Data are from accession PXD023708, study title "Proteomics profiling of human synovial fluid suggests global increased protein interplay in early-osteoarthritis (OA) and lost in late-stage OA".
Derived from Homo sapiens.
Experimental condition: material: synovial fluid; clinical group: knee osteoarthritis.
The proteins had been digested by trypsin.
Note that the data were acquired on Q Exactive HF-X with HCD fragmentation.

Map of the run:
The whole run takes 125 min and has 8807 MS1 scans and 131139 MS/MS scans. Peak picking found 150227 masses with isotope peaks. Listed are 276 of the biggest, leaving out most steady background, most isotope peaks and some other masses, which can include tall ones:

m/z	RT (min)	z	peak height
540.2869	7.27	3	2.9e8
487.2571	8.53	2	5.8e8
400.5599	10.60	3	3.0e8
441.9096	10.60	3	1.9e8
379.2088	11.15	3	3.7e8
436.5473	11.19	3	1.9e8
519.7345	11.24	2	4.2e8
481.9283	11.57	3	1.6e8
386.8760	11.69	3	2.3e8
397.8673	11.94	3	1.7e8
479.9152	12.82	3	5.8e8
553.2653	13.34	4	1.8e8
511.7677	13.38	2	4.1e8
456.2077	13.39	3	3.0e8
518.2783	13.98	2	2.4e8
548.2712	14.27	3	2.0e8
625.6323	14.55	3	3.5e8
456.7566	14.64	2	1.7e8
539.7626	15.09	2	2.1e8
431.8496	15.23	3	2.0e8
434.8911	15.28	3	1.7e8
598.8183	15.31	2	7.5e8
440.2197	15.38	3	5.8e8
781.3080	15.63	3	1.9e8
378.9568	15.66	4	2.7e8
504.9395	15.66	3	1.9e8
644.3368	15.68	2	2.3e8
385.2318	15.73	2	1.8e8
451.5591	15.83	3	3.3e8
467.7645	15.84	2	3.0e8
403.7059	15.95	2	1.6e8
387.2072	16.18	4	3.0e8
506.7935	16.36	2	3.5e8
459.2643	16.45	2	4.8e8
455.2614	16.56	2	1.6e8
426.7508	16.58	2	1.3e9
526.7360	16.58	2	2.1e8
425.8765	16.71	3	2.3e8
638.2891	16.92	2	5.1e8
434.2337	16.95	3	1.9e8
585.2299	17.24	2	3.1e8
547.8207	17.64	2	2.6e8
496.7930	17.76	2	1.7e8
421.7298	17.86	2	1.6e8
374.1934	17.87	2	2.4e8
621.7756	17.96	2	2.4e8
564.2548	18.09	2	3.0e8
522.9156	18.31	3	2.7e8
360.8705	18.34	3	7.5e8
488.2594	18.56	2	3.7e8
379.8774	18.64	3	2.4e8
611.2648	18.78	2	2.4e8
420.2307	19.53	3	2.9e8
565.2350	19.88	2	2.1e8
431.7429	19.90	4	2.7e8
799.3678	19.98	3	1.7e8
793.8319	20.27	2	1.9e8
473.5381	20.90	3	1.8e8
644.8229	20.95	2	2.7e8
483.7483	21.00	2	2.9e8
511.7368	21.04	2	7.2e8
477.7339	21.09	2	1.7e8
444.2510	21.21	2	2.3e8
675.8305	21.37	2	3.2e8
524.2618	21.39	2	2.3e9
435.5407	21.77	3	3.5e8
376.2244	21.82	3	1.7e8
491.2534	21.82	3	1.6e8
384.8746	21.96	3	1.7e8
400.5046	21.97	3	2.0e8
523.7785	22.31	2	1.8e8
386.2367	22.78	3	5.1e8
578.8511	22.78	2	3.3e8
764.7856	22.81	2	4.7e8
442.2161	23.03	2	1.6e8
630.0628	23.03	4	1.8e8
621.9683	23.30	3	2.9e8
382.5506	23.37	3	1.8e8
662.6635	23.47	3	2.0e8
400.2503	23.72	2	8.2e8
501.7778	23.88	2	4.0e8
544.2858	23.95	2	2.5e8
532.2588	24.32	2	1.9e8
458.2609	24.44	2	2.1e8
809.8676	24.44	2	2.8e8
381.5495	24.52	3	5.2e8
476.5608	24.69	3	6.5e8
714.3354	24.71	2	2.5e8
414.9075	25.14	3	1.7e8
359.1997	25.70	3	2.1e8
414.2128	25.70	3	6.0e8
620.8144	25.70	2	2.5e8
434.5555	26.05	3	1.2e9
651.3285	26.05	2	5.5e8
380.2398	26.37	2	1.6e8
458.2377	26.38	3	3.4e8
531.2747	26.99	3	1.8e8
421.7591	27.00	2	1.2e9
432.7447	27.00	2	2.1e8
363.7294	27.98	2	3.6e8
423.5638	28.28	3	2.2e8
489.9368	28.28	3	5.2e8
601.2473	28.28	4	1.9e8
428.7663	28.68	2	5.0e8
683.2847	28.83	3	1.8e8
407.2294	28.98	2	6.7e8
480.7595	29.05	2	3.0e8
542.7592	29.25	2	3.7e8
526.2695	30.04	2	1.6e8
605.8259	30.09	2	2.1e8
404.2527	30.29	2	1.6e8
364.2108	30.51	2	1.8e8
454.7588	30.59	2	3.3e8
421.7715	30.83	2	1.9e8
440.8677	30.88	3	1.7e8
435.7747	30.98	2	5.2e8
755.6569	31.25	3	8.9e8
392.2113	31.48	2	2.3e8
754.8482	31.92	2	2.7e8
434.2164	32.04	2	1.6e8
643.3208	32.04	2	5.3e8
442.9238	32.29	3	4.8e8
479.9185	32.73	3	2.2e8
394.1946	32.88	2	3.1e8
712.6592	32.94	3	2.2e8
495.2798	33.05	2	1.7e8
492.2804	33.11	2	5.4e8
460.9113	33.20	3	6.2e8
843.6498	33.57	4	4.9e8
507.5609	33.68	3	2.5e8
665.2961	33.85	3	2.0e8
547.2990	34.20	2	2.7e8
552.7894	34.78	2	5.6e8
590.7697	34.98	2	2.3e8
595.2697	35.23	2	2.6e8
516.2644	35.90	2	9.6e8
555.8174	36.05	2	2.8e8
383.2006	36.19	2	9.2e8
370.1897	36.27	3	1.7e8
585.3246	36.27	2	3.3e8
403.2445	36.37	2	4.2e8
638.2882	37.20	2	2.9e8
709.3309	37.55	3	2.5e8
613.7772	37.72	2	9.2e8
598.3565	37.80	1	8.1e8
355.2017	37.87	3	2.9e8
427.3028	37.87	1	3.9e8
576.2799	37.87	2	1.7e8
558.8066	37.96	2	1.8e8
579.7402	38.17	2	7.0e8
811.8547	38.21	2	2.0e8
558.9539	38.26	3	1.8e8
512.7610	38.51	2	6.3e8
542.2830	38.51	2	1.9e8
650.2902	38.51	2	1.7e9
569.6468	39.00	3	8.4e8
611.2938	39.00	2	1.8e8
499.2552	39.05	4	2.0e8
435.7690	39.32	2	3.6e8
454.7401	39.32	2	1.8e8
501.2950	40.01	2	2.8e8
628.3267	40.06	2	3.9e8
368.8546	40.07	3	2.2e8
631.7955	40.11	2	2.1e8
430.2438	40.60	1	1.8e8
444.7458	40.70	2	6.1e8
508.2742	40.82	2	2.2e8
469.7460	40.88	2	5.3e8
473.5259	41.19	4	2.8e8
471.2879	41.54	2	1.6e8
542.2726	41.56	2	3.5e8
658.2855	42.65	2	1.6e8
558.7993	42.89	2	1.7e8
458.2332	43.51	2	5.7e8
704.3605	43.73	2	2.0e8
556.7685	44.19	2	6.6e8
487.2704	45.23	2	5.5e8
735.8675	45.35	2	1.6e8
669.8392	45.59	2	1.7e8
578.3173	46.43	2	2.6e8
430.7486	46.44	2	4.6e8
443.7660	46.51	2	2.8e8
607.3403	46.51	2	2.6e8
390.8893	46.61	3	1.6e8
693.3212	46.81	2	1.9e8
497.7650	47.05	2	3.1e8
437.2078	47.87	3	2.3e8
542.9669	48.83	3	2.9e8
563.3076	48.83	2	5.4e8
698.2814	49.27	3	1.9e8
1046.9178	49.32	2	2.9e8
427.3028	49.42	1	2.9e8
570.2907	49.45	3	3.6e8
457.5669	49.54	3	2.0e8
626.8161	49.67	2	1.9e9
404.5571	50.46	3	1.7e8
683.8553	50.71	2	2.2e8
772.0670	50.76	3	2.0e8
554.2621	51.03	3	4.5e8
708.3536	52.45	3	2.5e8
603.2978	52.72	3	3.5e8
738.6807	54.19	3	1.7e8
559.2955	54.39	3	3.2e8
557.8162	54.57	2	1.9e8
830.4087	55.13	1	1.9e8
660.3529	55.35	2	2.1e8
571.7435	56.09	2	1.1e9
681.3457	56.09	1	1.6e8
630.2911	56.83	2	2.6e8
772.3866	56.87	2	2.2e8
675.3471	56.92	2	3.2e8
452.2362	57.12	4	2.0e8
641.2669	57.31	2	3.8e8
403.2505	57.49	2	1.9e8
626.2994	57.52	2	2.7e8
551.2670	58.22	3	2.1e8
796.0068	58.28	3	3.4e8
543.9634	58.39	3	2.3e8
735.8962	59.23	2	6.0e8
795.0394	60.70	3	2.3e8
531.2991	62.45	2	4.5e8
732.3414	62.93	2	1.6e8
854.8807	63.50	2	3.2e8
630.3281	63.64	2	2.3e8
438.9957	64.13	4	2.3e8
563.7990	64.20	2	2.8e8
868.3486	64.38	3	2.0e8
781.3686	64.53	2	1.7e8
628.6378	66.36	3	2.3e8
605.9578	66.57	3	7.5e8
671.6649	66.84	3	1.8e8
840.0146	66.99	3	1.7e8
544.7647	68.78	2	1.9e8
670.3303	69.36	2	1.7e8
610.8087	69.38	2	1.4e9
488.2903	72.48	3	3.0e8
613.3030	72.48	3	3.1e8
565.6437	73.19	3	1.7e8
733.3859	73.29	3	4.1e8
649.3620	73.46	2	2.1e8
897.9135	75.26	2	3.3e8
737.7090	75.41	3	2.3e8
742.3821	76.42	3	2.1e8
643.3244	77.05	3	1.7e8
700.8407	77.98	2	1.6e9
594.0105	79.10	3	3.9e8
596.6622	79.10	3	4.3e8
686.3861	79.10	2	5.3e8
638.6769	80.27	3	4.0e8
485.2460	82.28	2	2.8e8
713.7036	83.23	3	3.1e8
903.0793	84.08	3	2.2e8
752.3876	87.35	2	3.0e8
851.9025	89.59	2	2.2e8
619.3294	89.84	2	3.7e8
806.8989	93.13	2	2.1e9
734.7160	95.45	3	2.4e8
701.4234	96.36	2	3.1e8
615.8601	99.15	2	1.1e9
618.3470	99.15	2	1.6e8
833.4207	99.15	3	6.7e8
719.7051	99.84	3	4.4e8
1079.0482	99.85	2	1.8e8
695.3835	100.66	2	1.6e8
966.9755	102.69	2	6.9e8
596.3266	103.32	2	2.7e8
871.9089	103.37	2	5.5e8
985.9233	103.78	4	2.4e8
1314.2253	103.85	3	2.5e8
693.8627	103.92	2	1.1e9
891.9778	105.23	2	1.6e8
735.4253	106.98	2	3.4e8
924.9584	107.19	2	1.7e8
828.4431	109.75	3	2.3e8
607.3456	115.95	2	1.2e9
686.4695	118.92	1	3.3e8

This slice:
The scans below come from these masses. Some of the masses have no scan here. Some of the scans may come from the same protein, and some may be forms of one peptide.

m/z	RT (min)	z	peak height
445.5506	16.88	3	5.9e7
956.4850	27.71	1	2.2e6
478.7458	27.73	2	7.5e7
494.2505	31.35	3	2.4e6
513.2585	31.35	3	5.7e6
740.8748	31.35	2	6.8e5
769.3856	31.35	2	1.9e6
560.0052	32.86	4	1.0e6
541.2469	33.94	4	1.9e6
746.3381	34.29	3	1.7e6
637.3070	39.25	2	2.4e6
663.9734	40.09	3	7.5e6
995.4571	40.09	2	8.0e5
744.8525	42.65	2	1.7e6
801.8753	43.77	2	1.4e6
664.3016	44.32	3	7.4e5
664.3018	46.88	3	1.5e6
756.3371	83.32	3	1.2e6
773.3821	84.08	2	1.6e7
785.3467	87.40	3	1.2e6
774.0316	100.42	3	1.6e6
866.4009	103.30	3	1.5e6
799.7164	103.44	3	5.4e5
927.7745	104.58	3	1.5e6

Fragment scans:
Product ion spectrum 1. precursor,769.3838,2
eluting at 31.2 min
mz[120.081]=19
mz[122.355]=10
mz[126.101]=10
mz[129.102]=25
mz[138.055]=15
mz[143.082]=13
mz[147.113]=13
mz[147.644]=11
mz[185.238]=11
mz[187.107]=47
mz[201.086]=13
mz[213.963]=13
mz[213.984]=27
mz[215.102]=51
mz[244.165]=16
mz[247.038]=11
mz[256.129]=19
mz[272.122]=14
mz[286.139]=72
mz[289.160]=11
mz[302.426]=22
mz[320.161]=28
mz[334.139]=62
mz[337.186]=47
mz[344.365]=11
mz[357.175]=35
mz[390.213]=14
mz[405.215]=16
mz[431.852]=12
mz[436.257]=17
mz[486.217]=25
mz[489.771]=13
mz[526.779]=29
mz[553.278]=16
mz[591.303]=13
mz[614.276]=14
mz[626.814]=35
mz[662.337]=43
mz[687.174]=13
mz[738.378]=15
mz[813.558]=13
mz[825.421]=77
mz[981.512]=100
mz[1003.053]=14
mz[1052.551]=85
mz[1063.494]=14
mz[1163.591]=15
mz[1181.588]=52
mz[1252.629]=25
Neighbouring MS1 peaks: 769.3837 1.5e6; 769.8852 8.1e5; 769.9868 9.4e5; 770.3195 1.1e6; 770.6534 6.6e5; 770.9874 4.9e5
Fragment annotation: y3 289.160 | y4 390.213 | y5 553.278 | y6 738.378 | y7 825.421 | y9 981.512 | y10 1052.551 | y10++ 526.779 | y11 1181.588 | y11++ 591.303 | y12 1252.629 | y12++ 626.814 | y13++ 662.337 | b2 215.102 | b3 286.139 | b4 357.175 | b5 486.217 | b7 614.276 | y11-H2O 1163.591 | a2 187.107 | int. AA 143.082 | int. AE 201.086 | int. AAE 272.122
Top candidate: DVAAEAGVSK[Carbamidomethyl]YTGGR
Reliability: highly likely, 90%
From: Cartilage acidic protein 1 (CRTAC1, Q9NQ79)

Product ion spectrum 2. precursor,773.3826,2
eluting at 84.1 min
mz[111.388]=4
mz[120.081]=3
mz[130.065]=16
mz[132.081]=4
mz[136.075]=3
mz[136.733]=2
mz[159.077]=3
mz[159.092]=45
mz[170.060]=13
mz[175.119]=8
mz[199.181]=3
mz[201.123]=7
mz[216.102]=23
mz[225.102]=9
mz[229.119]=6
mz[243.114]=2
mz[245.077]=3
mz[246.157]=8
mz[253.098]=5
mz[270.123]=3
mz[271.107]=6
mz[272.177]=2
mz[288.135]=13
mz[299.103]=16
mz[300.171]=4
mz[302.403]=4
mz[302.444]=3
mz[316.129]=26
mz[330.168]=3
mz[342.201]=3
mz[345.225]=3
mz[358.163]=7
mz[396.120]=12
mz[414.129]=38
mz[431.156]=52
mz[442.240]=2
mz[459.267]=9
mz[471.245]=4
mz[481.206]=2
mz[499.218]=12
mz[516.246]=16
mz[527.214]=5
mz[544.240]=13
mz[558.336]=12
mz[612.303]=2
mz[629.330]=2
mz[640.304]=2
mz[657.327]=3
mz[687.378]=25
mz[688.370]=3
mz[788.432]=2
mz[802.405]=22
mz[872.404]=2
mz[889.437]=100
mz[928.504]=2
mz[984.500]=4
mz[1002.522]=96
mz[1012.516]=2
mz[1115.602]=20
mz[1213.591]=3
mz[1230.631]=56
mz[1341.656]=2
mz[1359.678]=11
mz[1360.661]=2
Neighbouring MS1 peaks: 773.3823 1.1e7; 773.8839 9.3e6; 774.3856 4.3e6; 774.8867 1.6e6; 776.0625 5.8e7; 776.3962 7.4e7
Fragment annotation: y1 175.119 | y2 246.157 | y3 345.225 | y4 459.267 | y5 558.336 | y6 687.378 | y7 802.405 | y8 889.437 | y9 1002.522 | y10 1115.602 | y11 1230.631 | y12 1359.678 | b2 316.129 | b3 431.156 | b4 544.240 | b5 657.327 | y4-NH3 442.240 | y8-NH3 872.404 | y12-H2O 1341.656 | a2 288.135 | a4 516.246 | a5 629.330 | int. LS 201.123 | int. DI 229.119 | int. ED 245.077 | int. DIL 342.201 | int. EDI 358.163 | int. EDIL 471.245 | Imm-W 159.092
Top candidate: WEDILSDEVNVAR
Reliability: almost certain, 99%
From: Cartilage acidic protein 1 (CRTAC1, Q9NQ79)

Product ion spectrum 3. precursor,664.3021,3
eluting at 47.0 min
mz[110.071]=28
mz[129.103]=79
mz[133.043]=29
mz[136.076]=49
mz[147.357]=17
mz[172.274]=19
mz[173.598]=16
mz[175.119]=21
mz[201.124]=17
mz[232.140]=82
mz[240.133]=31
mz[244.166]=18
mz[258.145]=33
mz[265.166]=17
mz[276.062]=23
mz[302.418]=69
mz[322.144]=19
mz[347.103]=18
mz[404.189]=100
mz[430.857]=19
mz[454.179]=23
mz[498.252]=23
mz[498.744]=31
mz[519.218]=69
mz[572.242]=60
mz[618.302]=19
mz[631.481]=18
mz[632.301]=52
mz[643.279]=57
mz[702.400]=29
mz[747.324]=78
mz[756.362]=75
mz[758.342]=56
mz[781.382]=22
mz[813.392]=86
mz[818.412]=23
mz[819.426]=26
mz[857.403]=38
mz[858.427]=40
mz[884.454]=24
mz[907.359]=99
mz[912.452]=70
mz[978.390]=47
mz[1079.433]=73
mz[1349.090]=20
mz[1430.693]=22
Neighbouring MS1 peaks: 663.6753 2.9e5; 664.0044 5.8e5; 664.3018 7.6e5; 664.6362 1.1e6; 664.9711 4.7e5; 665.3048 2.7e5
Fragment annotation: y1 175.119 | y2 232.140 | y4 404.189 | y5 519.218 | y6 632.301 | y7 747.324 | y8 907.359 | y8++ 454.179 | y9 978.390 | y10 1079.433 | b5 572.242 | b6 643.279 | b6++ 322.144 | b7 756.362 | b8 813.392 | b9 912.452 | b10-H2O++ 498.252 | b10-NH3++ 498.744 | a9 884.454 | int. VT 201.124 | int. GVT-H2O 240.133 | int. GVT 258.145 | int. C[Carbamidomethyl]D 276.062 | int. AC[Carbamidomethyl]D 347.103 | Imm-C(cam) 133.043
Top candidate: DRQGN[Deamidated]AIGVTAC[Carbamidomethyl]DIDGDGR
Reliability: highly likely, 85%
Runners-up: DRQ[Deamidated]GNAIGVTAC[Carbamidomethyl]DIDGDGR, less likely, 15%
From: Cartilage acidic protein 1 (CRTAC1, Q9NQ79)

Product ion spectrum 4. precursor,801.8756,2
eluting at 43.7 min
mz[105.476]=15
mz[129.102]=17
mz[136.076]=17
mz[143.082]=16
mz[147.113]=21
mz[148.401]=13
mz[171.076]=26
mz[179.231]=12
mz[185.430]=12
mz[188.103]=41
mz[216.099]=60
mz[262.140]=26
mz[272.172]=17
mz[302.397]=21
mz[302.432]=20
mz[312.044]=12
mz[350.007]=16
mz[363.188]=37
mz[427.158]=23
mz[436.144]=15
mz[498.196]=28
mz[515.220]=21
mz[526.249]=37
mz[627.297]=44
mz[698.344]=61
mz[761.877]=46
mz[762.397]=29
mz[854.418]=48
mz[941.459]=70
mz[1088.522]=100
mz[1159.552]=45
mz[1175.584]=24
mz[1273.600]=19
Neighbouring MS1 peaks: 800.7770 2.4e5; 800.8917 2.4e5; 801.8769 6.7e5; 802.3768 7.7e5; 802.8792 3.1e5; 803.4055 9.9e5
Fragment annotation: y1 147.113 | y2 262.140 | y3 363.188 | y4 526.249 | y5 627.297 | y6 698.344 | y8 854.418 | y9 941.459 | y10 1088.522 | y11 1159.552 | y12 1273.600 | b2 216.099 | b5 515.220 | y1-H2O 129.102 | b4-NH3 427.158 | b5-NH3 498.196 | a2 188.103 | Imm-Y 136.076
Top candidate: NTNNAFSGVATYTDK
Reliability: almost certain, 99%
From: Cartilage acidic protein 1 (CRTAC1, Q9NQ79)

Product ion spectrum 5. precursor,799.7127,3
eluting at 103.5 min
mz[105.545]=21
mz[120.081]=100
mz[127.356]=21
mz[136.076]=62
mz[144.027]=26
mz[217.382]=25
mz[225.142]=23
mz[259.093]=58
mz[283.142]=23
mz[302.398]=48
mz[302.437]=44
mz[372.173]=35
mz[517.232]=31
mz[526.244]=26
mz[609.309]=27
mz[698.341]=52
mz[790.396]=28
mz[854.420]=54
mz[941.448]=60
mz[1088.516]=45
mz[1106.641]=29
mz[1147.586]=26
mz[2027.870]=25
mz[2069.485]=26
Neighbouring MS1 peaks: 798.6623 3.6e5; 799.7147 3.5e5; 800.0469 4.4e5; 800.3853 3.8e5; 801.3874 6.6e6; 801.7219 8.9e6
Compared with scan 4, this peptide measures about 794.38 Da heavier. The peaks in common include that scan's y4, y6, y8, y9 and y10.
Fragment annotation: y4 526.244 | y6 698.341 | y8 854.420 | y9 941.448 | y10 1088.516 | b2 259.093 | b3 372.173 | b4-H2O 517.232 | Imm-F 120.081 | Imm-Y 136.076
Top candidate: EEIYFLNTNNAFSGVATYTDK
Reliability: highly likely, 90%
From: Cartilage acidic protein 1 (CRTAC1, Q9NQ79)

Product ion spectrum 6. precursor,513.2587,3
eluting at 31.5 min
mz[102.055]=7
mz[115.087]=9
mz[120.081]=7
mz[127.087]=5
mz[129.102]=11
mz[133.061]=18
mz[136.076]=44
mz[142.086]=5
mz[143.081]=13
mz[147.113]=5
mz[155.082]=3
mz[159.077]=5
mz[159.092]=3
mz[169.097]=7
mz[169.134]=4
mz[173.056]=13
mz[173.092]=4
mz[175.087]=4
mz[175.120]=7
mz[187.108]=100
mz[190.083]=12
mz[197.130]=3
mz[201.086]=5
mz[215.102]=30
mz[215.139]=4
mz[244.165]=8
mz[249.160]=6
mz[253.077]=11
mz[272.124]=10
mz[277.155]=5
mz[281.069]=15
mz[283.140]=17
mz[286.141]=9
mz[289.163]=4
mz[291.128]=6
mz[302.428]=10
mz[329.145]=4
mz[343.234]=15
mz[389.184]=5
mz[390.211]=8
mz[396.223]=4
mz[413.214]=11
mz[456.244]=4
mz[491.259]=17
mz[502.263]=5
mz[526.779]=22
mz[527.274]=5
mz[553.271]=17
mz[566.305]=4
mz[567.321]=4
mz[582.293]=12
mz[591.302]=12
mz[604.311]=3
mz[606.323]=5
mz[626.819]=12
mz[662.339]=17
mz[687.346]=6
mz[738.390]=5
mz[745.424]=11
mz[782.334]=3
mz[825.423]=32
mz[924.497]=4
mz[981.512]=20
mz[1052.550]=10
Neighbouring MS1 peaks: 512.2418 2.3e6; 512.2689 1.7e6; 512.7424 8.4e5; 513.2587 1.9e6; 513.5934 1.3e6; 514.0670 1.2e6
Same neutral mass as scan 1, in a different charge state and at about the same time. Shared peaks include scan 1's y6, y7, y9, y10, y10++, y11++, y12++ and y13++.
Fragment annotation: y1 175.120 | y3 289.163 | y4 390.211 | y5 553.271 | y6 738.390 | y7 825.423 | y7++ 413.214 | y8 924.497 | y9 981.512 | y9++ 491.259 | y10 1052.550 | y10++ 526.779 | y11++ 591.302 | y12++ 626.819 | y13++ 662.339 | b2 215.102 | b3 286.141 | y11-H2O++ 582.293 | a2 187.108 | int. AA-CO 115.087 | int. AA 143.081 | int. TG 159.077 | int. AE-CO 173.092 | int. AE 201.086 | int. AAE 272.124 | int. AEAG 329.145 | Imm-E 102.055 | Imm-Y 136.076
Top candidate: DVAAEAGVSK[Carbamidomethyl]YTGGR
Reliability: highly likely, 90%
From: Cartilage acidic protein 1 (CRTAC1, Q9NQ79)

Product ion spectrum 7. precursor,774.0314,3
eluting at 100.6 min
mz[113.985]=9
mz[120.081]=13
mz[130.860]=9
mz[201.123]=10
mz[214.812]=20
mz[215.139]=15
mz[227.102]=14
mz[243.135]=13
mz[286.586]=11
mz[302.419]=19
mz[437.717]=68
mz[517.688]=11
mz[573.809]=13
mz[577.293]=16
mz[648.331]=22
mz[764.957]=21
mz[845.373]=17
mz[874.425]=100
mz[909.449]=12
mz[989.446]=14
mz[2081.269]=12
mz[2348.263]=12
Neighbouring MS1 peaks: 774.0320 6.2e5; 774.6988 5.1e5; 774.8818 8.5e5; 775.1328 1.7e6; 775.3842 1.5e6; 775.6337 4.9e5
Fragment annotation: y5 577.293 | y6 648.331 | y8 874.425 | y8++ 437.717 | y9 989.446 | b9 845.373 | int. LS 201.123 | int. IE-CO 215.139 | int. PE 227.102 | int. IE 243.135
Top candidate: AYGNVGPDALIEMDPEASDLSR
Reliability: about even, 60%
From: Cartilage acidic protein 1 (CRTAC1, Q9NQ79), if the peptide is right

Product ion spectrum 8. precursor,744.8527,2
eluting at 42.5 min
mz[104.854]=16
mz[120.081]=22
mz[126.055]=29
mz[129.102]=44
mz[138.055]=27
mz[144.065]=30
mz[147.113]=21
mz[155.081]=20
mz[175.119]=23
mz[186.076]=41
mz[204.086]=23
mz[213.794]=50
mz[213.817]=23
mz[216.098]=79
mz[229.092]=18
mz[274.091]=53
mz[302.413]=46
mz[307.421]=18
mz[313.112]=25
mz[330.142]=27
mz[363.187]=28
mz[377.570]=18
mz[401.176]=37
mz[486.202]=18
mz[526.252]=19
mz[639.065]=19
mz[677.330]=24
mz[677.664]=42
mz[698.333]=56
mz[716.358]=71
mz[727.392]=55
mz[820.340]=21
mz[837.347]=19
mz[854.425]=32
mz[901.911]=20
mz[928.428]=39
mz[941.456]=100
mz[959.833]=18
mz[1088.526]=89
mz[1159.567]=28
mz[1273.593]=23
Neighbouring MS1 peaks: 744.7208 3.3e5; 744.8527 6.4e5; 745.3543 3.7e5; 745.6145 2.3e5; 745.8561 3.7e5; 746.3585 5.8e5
Compared with scan 4, the neutral mass is about 114.05 Da lighter. Recurring here: scan 4's y3, y4, y6, y8, y9, y10, y11 and y12. Shifted by that mass: scan 4's b5 to 401.176 (b4 here).
Fragment annotation: y1 147.113 | y3 363.187 | y4 526.252 | y6 698.333 | y8 854.425 | y9 941.456 | y10 1088.526 | y11 1159.567 | y12 1273.593 | b2 216.098 | b3 330.142 | b4 401.176 | y1-H2O 129.102 | b3-NH3 313.112 | int. NN 229.092 | Imm-F 120.081
Top candidate: TNNAFSGVATYTDK
Reliability: almost certain, 99%
From: Cartilage acidic protein 1 (CRTAC1, Q9NQ79)

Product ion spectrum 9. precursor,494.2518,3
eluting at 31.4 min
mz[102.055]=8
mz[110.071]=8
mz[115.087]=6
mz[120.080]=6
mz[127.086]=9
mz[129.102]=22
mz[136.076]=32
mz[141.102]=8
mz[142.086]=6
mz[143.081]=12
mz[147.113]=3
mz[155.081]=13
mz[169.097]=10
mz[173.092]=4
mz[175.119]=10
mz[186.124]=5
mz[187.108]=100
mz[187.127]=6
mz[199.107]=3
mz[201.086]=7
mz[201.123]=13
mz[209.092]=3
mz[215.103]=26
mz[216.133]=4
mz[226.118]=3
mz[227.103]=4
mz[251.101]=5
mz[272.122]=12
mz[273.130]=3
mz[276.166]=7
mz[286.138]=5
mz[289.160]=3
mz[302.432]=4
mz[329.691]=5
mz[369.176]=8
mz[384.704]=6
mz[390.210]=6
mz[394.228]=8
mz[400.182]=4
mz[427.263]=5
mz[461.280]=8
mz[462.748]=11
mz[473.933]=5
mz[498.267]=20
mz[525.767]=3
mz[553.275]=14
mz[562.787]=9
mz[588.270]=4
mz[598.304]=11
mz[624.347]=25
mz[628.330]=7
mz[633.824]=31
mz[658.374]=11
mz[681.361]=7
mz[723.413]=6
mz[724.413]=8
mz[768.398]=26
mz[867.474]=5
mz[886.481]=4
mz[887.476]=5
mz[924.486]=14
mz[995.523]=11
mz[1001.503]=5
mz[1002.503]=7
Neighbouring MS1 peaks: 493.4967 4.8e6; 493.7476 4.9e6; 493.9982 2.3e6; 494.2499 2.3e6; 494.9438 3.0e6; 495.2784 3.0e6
Against scan 1, the neutral mass is about 57.02 Da lighter. Shared peaks include that scan's b2, b3, y3, y4 and y5. Shifted by that mass, divided by the ion's charge: that scan's y6 to 681.361, y7 to 768.398, y9 to 924.486, y10 to 995.523, y10++ to 498.267.
Fragment annotation: y1 175.119 | y3 289.160 | y4 390.210 | y5 553.275 | y6 681.361 | y7 768.398 | y7++ 384.704 | y8 867.474 | y9 924.486 | y9++ 462.748 | y10 995.523 | y10++ 498.267 | y11++ 562.787 | y12++ 598.304 | y13++ 633.824 | b2 215.103 | b3 286.138 | a2 187.108 | int. AA-CO 115.087 | int. AA 143.081 | int. AE-CO 173.092 | int. AE 201.086 | int. SK 216.133 | int. AAE 272.122 | Imm-E 102.055 | Imm-Y 136.076
Top candidate: DVAAEAGVSKYTGGR
Reliability: almost certain, 99%
From: Cartilage acidic protein 1 (CRTAC1, Q9NQ79)

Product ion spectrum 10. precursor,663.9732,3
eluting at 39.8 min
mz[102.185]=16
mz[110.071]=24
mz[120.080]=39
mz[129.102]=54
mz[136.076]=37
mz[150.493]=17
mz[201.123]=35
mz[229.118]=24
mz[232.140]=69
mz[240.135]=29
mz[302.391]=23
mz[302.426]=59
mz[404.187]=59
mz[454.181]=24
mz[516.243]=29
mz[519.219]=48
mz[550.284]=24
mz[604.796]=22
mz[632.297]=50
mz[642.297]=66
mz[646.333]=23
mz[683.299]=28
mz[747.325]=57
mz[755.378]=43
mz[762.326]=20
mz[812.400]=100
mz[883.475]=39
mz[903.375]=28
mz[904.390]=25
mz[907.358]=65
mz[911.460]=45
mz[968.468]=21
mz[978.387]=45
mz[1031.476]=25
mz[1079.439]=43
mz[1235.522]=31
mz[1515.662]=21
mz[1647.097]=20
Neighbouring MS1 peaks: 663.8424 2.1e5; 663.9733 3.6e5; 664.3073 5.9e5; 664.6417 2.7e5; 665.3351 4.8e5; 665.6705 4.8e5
Against scan 3, the neutral mass is about 0.99 Da lighter. Shared peaks include scan 3's y4, y5, y6, y7, y8, y8++, y9 and y10. Moved by the same mass: scan 3's b6 to 642.297, b7 to 755.378, b8 to 812.400, b9 to 911.460.
Fragment annotation: y2 232.140 | y4 404.187 | y5 519.219 | y6 632.297 | y7 747.325 | y8 907.358 | y8++ 454.181 | y9 978.387 | y10 1079.439 | y12 1235.522 | b6 642.297 | b7 755.378 | b8 812.400 | b9 911.460 | a9 883.475 | int. VT 201.123 | int. DI 229.118
Top candidate: DRQGNAIGVTAC[Carbamidomethyl]DIDGDGR
Reliability: almost certain, 99%
From: Cartilage acidic protein 1 (CRTAC1, Q9NQ79)

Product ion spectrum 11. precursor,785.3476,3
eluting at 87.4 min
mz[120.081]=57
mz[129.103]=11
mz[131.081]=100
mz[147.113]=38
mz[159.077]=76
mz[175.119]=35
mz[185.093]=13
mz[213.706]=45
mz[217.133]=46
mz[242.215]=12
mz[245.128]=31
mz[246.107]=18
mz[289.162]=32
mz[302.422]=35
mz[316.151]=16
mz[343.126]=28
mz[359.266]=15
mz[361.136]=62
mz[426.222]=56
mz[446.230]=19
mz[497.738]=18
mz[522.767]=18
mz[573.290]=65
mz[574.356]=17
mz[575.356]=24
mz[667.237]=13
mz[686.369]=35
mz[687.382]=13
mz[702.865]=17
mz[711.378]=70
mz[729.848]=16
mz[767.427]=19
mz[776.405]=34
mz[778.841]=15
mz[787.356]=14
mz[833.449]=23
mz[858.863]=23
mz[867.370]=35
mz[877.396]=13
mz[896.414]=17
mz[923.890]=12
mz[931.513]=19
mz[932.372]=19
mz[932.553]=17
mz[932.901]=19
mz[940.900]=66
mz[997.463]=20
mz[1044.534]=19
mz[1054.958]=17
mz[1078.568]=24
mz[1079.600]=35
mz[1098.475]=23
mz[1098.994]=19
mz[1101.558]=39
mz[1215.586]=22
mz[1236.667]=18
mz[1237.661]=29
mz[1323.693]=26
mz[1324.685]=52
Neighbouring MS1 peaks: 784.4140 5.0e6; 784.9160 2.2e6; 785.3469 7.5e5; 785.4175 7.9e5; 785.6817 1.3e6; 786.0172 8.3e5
Fragment annotation: y1 175.119 | y2 289.162 | y3 426.222 | y4 573.290 | y5 686.369 | y6 833.449 | y8 1044.534 | y8++ 522.767 | y9 1101.558 | y10 1215.586 | y12++ 729.848 | y13++ 787.356 | y14++ 867.370 | y15++ 940.900 | y16++ 997.463 | y17++ 1054.958 | y18++ 1098.475 | b2 159.077 | b3 246.107 | b4 361.136 | y13-NH3++ 778.841 | y14-NH3++ 858.863 | b4-H2O 343.126 | a2 131.081 | int. SDI 316.151 | Imm-F 120.081
Top candidate: SASDIFC[Carbamidomethyl]DNENGPNFLFHNR
Reliability: almost certain, 99%
From: Cartilage acidic protein 1 (CRTAC1, Q9NQ79)

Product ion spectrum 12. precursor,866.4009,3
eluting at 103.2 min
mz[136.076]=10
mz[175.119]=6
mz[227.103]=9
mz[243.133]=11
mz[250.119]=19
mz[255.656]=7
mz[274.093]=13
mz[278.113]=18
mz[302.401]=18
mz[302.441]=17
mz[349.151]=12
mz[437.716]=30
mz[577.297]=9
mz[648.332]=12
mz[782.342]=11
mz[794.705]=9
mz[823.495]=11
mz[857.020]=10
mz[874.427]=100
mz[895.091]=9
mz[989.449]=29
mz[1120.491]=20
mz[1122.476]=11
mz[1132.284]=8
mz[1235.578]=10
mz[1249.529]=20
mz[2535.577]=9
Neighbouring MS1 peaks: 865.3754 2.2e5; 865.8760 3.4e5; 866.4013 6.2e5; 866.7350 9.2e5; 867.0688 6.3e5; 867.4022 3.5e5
Fragment annotation: y1 175.119 | y5 577.297 | y6 648.332 | y8 874.427 | y8++ 437.716 | y9 989.449 | y10 1120.491 | y11 1249.529 | b2 278.113 | b3 349.151 | b7 782.342 | b11 1122.476 | b12 1235.578 | a2 250.119 | int. PE 227.103 | int. IE 243.133 | Imm-Y 136.076
Top candidate: NYAYGNVGPDALIEMDPEASDLSR
Reliability: almost certain, 99%
From: Cartilage acidic protein 1 (CRTAC1, Q9NQ79)

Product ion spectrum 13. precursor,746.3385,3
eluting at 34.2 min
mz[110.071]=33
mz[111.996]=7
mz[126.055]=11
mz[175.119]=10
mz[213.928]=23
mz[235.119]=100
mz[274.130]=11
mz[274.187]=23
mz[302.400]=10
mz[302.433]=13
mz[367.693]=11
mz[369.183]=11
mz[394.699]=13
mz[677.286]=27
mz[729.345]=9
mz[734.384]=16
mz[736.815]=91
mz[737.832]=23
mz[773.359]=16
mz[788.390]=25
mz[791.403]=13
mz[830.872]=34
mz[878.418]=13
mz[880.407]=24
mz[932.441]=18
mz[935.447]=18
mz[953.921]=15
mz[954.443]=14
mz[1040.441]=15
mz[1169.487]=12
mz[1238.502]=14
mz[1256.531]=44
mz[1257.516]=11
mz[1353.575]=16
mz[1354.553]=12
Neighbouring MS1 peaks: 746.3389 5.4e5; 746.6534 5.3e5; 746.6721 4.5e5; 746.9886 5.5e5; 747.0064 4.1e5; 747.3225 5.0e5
Fragment annotation: y1 175.119 | y6 788.390 | y6++ 394.699 | y15++ 773.359 | y16++ 830.872 | y17++ 880.407 | Imm-H 110.071
Top candidate: GDGTFVDAAASAGVDDPH[Carbamidomethyl]QHGR
Reliability: less likely, 20%
Runners-up: GDGTFVDAAASAGVDDPHQH[Carbamidomethyl]GR, less likely, 20%
From: Cartilage acidic protein 1 (CRTAC1, Q9NQ79), if the peptide is right

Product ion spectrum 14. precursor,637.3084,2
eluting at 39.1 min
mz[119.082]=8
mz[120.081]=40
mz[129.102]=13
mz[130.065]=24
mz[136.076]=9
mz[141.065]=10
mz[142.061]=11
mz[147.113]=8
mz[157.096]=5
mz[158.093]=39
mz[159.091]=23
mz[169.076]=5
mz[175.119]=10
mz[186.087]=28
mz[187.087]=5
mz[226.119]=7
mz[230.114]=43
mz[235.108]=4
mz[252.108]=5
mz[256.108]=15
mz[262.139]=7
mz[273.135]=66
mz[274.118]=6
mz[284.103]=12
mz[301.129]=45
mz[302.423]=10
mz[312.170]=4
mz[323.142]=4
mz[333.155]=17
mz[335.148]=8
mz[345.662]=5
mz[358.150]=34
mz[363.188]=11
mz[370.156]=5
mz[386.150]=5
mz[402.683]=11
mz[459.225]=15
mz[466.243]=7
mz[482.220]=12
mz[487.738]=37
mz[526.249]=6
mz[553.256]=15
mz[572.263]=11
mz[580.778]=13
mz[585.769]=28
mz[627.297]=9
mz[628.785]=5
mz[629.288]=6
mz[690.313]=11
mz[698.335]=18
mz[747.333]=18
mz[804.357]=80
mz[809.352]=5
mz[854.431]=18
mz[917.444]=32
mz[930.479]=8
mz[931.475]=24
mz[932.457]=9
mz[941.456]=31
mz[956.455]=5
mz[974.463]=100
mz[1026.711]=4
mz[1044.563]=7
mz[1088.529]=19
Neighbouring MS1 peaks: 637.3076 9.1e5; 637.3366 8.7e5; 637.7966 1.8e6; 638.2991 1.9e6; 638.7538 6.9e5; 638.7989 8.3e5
Relative to scan 8, this peptide measures about 215.09 Da lighter. Recurring here: that scan's y1, y3, y4, y6, y8, y9 and y10. Moved by the same mass: scan 8's b4 to 186.087 (b2 here).
Fragment annotation: y1 147.113 | y2 262.139 | y3 363.188 | y4 526.249 | y5 627.297 | y6 698.335 | y8 854.431 | y9 941.456 | y10 1088.529 | b2 186.087 | b3 333.155 | y1-H2O 129.102 | a2 158.093 | Imm-F 120.081 | Imm-Y 136.076
Top candidate: NAFSGVATYTDK
Reliability: almost certain, 99%
From: Cartilage acidic protein 1 (CRTAC1, Q9NQ79)

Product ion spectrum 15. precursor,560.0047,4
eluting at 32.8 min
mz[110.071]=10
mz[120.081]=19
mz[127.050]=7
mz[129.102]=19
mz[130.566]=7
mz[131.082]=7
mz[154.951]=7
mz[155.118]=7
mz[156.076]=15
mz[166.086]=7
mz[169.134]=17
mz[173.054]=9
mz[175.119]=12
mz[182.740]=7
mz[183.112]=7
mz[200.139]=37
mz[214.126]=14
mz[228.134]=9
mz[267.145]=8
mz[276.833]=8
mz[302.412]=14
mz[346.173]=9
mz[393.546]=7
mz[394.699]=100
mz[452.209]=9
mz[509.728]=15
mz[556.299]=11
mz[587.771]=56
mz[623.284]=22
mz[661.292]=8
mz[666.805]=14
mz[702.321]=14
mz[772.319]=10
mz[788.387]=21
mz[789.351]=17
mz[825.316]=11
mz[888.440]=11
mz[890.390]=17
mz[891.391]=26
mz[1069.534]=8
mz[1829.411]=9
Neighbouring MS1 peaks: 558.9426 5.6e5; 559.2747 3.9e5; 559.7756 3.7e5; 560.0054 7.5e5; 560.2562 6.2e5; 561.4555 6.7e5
Fragment annotation: y1 175.119 | y5++ 346.173 | y6 788.387 | y6++ 394.699 | y7++ 452.209 | y8++ 509.728 | y10++ 587.771 | y11++ 623.284 | y12++ 666.805 | y13++ 702.321 | b2 173.054 | int. AGV 228.134 | Imm-H 110.071 | Imm-F 120.081
Top candidate: GDGTFVDAAASAGVDDPH[Carbamidomethyl]QHGR
Reliability: less likely, 20%
Runners-up: GDGTFVDAAASAGVDDPHQH[Carbamidomethyl]GR, less likely, 20%
From: Cartilage acidic protein 1 (CRTAC1, Q9NQ79), if the peptide is right

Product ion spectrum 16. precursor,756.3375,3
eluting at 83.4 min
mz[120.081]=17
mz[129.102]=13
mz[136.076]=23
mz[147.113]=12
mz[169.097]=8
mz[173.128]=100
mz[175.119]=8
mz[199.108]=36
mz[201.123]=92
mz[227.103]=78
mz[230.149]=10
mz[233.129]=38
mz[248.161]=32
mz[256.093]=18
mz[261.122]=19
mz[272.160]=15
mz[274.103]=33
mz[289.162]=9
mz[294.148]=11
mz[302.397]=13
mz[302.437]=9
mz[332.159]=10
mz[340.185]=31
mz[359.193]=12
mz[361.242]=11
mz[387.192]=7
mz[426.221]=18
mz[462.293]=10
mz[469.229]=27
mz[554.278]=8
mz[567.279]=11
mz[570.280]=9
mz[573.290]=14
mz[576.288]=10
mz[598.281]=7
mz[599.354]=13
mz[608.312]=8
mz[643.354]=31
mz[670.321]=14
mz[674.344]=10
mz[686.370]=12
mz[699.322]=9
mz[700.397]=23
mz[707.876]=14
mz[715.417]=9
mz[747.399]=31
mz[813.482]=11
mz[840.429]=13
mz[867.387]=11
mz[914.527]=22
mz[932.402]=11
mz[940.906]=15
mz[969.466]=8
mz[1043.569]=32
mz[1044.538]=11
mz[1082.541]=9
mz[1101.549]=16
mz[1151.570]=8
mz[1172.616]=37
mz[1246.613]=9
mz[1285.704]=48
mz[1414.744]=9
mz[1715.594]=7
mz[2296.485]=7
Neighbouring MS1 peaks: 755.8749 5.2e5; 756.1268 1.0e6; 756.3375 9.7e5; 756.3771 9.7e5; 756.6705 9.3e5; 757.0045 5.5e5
Against scan 11, the neutral mass is about 87.03 Da lighter. Recurring here: scan 11's y2, y3, y4, y5, y8, y9, y14++ and y15++. Moved by the same mass: scan 11's b4 to 274.103 (b3 here).
Fragment annotation: y1 175.119 | y2 289.162 | y3 426.221 | y4 573.290 | y5 686.370 | y8 1044.538 | y9 1101.549 | y10++ 608.312 | y14++ 867.387 | y15++ 940.906 | b3 274.103 | b4 387.192 | y15-NH3++ 932.402 | b3-H2O 256.093 | a4 359.193 | Imm-F 120.081
Top candidate: ASDIFC[Carbamidomethyl]DNENGPNFLFHNR
Reliability: almost certain, 99%
From: Cartilage acidic protein 1 (CRTAC1, Q9NQ79)

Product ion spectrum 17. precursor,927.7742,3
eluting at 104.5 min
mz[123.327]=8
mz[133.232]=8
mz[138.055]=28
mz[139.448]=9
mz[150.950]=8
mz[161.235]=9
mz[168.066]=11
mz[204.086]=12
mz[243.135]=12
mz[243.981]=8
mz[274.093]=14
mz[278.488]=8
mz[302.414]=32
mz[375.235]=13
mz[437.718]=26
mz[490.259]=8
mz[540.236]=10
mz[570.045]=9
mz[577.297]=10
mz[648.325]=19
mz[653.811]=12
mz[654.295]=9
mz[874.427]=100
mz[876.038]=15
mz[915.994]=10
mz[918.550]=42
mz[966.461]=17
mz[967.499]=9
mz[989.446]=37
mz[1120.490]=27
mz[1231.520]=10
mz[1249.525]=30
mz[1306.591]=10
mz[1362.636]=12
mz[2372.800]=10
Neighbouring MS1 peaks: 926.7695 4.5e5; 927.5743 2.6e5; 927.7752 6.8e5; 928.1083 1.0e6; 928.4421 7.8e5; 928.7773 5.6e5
Compared with scan 12, the neutral mass is about 184.12 Da heavier. Shared peaks include scan 12's y5, y6, y8, y8++, y9, y10 and y11. Moved by the same mass: scan 12's b7 to 966.461 (b9 here), b11 to 1306.591 (b13 here).
Fragment annotation: y3 375.235 | y4 490.259 | y5 577.297 | y6 648.325 | y8 874.427 | y8++ 437.718 | y9 989.446 | y10 1120.490 | y11 1249.525 | y12 1362.636 | b9 966.461 | b13 1306.591 | y11-H2O 1231.520 | int. IE 243.135
Top candidate: IANYAYGNVGPDALIEMDPEASDLSR
Reliability: highly likely, 90%
From: Cartilage acidic protein 1 (CRTAC1, Q9NQ79)

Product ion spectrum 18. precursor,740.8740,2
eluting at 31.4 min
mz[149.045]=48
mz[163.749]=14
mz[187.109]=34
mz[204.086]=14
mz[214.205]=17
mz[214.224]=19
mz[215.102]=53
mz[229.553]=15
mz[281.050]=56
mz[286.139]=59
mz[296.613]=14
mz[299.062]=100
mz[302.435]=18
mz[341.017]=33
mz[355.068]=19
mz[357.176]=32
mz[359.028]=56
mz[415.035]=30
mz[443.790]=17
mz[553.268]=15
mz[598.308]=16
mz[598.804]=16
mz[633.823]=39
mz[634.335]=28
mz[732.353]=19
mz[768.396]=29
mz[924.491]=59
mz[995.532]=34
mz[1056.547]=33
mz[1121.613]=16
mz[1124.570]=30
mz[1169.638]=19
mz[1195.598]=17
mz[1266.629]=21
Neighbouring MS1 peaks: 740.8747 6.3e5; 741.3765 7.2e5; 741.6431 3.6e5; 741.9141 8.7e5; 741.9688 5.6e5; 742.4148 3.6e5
Same neutral mass as scan 9, at another charge and at about the same time. The peaks in common include scan 9's b2, b3, y5, y7, y9, y10, y12++ and y13++.
Fragment annotation: y5 553.268 | y7 768.396 | y9 924.491 | y10 995.532 | y11 1124.570 | y12 1195.598 | y12++ 598.308 | y13 1266.629 | y13++ 633.823 | b2 215.102 | b3 286.139 | b4 357.176 | a2 187.109 | prec-NH3++ 732.353 | y12++ iso1 598.804
Top candidate: DVAAEAGVSKYTGGR
Reliability: almost certain, 99%
From: Cartilage acidic protein 1 (CRTAC1, Q9NQ79)

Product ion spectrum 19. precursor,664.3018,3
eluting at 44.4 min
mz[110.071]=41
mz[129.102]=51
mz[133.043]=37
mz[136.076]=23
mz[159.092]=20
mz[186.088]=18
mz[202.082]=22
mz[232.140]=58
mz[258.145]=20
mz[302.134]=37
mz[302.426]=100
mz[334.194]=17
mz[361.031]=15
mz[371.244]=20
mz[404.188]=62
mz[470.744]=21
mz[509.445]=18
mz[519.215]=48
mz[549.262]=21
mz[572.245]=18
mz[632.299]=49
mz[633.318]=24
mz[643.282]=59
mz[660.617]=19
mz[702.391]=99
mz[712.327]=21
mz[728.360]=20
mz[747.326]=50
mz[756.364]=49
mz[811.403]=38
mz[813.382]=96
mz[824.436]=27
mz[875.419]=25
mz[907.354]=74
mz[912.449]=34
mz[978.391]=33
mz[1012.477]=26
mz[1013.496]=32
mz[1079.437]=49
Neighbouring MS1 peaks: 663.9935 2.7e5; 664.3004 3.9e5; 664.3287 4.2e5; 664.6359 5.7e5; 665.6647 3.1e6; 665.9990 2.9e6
The same precursor as scan 3, but 3 min earlier. Shared peaks include that scan's y2, y4, y5, y6, y7, y8, y9 and y10.
Fragment annotation: y2 232.140 | y4 404.188 | y5 519.215 | y6 632.299 | y7 747.326 | y8 907.354 | y9 978.391 | y10 1079.437 | b5 572.245 | b6 643.282 | b7 756.364 | b8 813.382 | b9 912.449 | b10 1013.496 | int. QG 186.088 | int. GVT 258.145 | Imm-C(cam) 133.043
Top candidate: DRQGN[Deamidated]AIGVTAC[Carbamidomethyl]DIDGDGR
Reliability: highly likely, 85%
Runners-up: DRQ[Deamidated]GNAIGVTAC[Carbamidomethyl]DIDGDGR, less likely, 10%
From: Cartilage acidic protein 1 (CRTAC1, Q9NQ79)

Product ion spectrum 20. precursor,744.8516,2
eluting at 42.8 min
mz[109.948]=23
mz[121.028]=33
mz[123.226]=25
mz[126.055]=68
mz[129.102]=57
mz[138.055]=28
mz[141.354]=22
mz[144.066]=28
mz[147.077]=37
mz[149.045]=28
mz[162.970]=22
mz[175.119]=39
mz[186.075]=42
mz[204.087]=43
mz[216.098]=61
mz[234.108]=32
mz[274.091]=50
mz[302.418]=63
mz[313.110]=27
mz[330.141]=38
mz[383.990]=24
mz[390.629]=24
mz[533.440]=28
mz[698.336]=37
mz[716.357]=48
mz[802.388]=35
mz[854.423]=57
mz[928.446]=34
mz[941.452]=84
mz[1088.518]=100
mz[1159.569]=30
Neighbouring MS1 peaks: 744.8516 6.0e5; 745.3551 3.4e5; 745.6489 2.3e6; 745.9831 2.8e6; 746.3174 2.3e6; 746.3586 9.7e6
Same precursor as scan 8 and at about the same time. Shared peaks include that scan's b2, b3, y6, y8, y9, y10 and y11.
Fragment annotation: y6 698.336 | y8 854.423 | y9 941.452 | y10 1088.518 | y11 1159.569 | b2 216.098 | b3 330.141 | y1-H2O 129.102 | b3-NH3 313.110
Top candidate: TNNAFSGVATYTDK
Reliability: highly likely, 90%
From: Cartilage acidic protein 1 (CRTAC1, Q9NQ79)

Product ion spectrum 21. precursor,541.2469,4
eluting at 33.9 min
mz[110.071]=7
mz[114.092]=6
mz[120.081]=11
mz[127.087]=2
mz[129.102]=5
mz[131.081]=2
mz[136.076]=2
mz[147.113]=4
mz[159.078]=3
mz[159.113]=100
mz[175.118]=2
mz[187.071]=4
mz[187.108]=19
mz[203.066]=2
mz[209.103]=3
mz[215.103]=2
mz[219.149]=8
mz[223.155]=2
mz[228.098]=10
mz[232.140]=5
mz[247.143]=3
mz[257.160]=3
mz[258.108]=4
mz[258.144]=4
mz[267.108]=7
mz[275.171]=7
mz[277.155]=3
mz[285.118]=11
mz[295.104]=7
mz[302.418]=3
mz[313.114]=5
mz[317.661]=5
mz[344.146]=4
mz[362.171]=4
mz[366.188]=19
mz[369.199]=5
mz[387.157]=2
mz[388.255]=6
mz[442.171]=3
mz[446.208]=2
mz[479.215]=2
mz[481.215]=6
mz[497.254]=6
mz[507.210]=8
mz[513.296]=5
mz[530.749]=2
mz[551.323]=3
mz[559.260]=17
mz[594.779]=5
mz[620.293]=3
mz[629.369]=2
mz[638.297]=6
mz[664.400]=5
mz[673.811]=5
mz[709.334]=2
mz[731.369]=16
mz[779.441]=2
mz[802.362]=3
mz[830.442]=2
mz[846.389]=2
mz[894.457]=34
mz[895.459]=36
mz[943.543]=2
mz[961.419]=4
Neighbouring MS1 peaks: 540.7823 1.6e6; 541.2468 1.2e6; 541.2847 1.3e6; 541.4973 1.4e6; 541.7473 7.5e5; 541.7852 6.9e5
Fragment annotation: y1 175.118 | y2 232.140 | y3 369.199 | y4 497.254 | y5++ 317.661 | y6 731.369 | y6++ 366.188 | y7 846.389 | y8 961.419 | y8++ 481.215 | y9++ 530.749 | y11++ 594.779 | y12++ 638.297 | y13++ 673.811 | y14++ 709.334 | y16++ 802.362 | b4 313.114 | b4-H2O 295.104 | b5-H2O 442.171 | a4 285.118 | int. DAA 258.108 | int. FVD 362.171 | Imm-H 110.071 | Imm-F 120.081
Top candidate: GD[Dehydrated]GTFVDAAASAGVDDPHQHGR
Reliability: about even, 55%
Runners-up: GDGT[Dehydrated]FVDAAASAGVDDPHQHGR, less likely, 30%
From: Cartilage acidic protein 1 (CRTAC1, Q9NQ79)

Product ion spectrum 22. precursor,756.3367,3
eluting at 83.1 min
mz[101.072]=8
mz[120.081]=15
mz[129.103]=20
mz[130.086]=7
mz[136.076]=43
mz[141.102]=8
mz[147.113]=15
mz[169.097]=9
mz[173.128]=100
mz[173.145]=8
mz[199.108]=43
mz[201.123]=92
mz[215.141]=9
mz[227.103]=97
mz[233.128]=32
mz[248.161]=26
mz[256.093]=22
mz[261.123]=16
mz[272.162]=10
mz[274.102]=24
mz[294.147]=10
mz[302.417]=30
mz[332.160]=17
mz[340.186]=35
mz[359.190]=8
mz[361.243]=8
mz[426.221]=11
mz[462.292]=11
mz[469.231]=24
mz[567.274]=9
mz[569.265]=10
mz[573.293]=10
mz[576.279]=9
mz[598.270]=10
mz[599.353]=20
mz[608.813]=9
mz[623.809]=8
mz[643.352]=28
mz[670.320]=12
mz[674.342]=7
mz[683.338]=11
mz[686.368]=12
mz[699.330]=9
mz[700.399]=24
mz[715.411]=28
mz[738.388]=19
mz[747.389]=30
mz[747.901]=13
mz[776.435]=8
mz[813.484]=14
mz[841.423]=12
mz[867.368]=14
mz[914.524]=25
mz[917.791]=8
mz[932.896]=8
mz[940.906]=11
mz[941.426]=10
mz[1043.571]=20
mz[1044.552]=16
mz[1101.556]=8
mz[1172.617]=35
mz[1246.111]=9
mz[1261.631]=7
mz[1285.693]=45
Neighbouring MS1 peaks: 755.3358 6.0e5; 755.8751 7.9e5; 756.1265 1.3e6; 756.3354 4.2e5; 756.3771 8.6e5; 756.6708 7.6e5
Same precursor as scan 16 and at about the same time. The peaks in common include that scan's b3, y3, y4, y5, y8, y9, y14++ and y15++.
Fragment annotation: y3 426.221 | y4 573.293 | y5 686.368 | y8 1044.552 | y9 1101.556 | y14++ 867.368 | y15++ 940.906 | b3 274.102 | b3-H2O 256.093 | Imm-F 120.081
Top candidate: ASDIFC[Carbamidomethyl]DNENGPNFLFHNR
Reliability: highly likely, 90%
From: Cartilage acidic protein 1 (CRTAC1, Q9NQ79)

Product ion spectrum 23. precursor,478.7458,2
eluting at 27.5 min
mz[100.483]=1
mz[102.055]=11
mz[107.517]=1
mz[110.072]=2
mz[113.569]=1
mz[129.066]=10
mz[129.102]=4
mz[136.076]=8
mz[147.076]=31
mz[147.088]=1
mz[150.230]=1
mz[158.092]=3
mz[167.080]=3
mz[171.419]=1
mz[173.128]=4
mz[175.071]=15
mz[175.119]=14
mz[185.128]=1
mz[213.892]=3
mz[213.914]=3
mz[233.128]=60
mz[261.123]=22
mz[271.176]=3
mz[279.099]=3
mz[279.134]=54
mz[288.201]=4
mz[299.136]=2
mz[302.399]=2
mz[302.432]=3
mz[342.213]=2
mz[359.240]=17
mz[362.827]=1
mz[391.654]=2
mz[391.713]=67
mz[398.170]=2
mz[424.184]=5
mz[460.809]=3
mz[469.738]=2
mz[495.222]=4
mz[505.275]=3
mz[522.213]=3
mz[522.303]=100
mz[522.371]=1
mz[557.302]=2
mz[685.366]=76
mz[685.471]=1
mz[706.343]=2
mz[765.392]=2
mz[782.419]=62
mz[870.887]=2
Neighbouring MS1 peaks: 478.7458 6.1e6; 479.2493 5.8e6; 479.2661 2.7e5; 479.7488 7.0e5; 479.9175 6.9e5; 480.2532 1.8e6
Fragment annotation: y1 175.119 | y2 288.201 | y3 359.240 | y4 522.303 | y5 685.366 | y6 782.419 | y6++ 391.713 | b2 175.071 | y1-NH3 158.092 | y2-NH3 271.176 | y3-NH3 342.213 | y4-NH3 505.275 | y6-NH3 765.392 | a2 147.076 | prec-H2O++ 469.738 | int. AL 185.128 | int. PY-CO 233.128 | int. PY 261.123 | int. YYA 398.170 | int. PYY 424.184 | int. PYYA 495.222 | Imm-Y 136.076
Top candidate: SSPYYALR
Reliability: almost certain, 99%
From: Cartilage acidic protein 1 (CRTAC1, Q9NQ79)

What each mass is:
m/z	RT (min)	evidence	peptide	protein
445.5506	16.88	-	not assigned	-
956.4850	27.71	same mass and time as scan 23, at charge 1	SSPYYALR	CRTAC1
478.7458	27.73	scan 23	SSPYYALR	CRTAC1
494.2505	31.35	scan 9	DVAAEAGVSKYTGGR	CRTAC1
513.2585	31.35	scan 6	DVAAEAGVSK[Carbamidomethyl]YTGGR	CRTAC1
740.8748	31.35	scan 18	DVAAEAGVSKYTGGR	CRTAC1
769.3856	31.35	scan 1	DVAAEAGVSK[Carbamidomethyl]YTGGR	CRTAC1
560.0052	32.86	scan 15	GDGTFVDAAASAGVDDPH[Carbamidomethyl]QHGR (only a guess)	CRTAC1, if the peptide is right
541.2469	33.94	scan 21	GD[Dehydrated]GTFVDAAASAGVDDPHQHGR (site uncertain)	CRTAC1
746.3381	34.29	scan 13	GDGTFVDAAASAGVDDPH[Carbamidomethyl]QHGR (only a guess)	CRTAC1, if the peptide is right
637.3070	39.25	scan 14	NAFSGVATYTDK	CRTAC1
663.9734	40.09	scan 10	DRQGNAIGVTAC[Carbamidomethyl]DIDGDGR	CRTAC1
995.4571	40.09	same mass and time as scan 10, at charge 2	DRQGNAIGVTAC[Carbamidomethyl]DIDGDGR	CRTAC1
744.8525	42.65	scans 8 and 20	TNNAFSGVATYTDK	CRTAC1
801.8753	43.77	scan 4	NTNNAFSGVATYTDK	CRTAC1
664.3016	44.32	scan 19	DRQGN[Deamidated]AIGVTAC[Carbamidomethyl]DIDGDGR (site uncertain)	CRTAC1
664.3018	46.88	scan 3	DRQGN[Deamidated]AIGVTAC[Carbamidomethyl]DIDGDGR (site uncertain)	CRTAC1
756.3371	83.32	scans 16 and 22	ASDIFC[Carbamidomethyl]DNENGPNFLFHNR	CRTAC1
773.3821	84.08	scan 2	WEDILSDEVNVAR	CRTAC1
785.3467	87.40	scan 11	SASDIFC[Carbamidomethyl]DNENGPNFLFHNR	CRTAC1
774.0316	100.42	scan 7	AYGNVGPDALIEMDPEASDLSR (uncertain)	CRTAC1, if the peptide is right
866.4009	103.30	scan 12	NYAYGNVGPDALIEMDPEASDLSR	CRTAC1
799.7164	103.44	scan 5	EEIYFLNTNNAFSGVATYTDK	CRTAC1
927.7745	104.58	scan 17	IANYAYGNVGPDALIEMDPEASDLSR	CRTAC1

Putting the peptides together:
- Scans 1, 2, 3, 4, 5, 6, 8, 9, 10, 11, 12, 14, 16, 17, 18, 19, 20, 21, 22 and 23: 13 peptides of Cartilage acidic protein 1 (CRTAC1, Q9NQ79). These scans cover residues 101-148, 157-169, 195-220, 227-241 and 252-293 of its 661 residues. Scans 7, 13 and 15 may belong here too.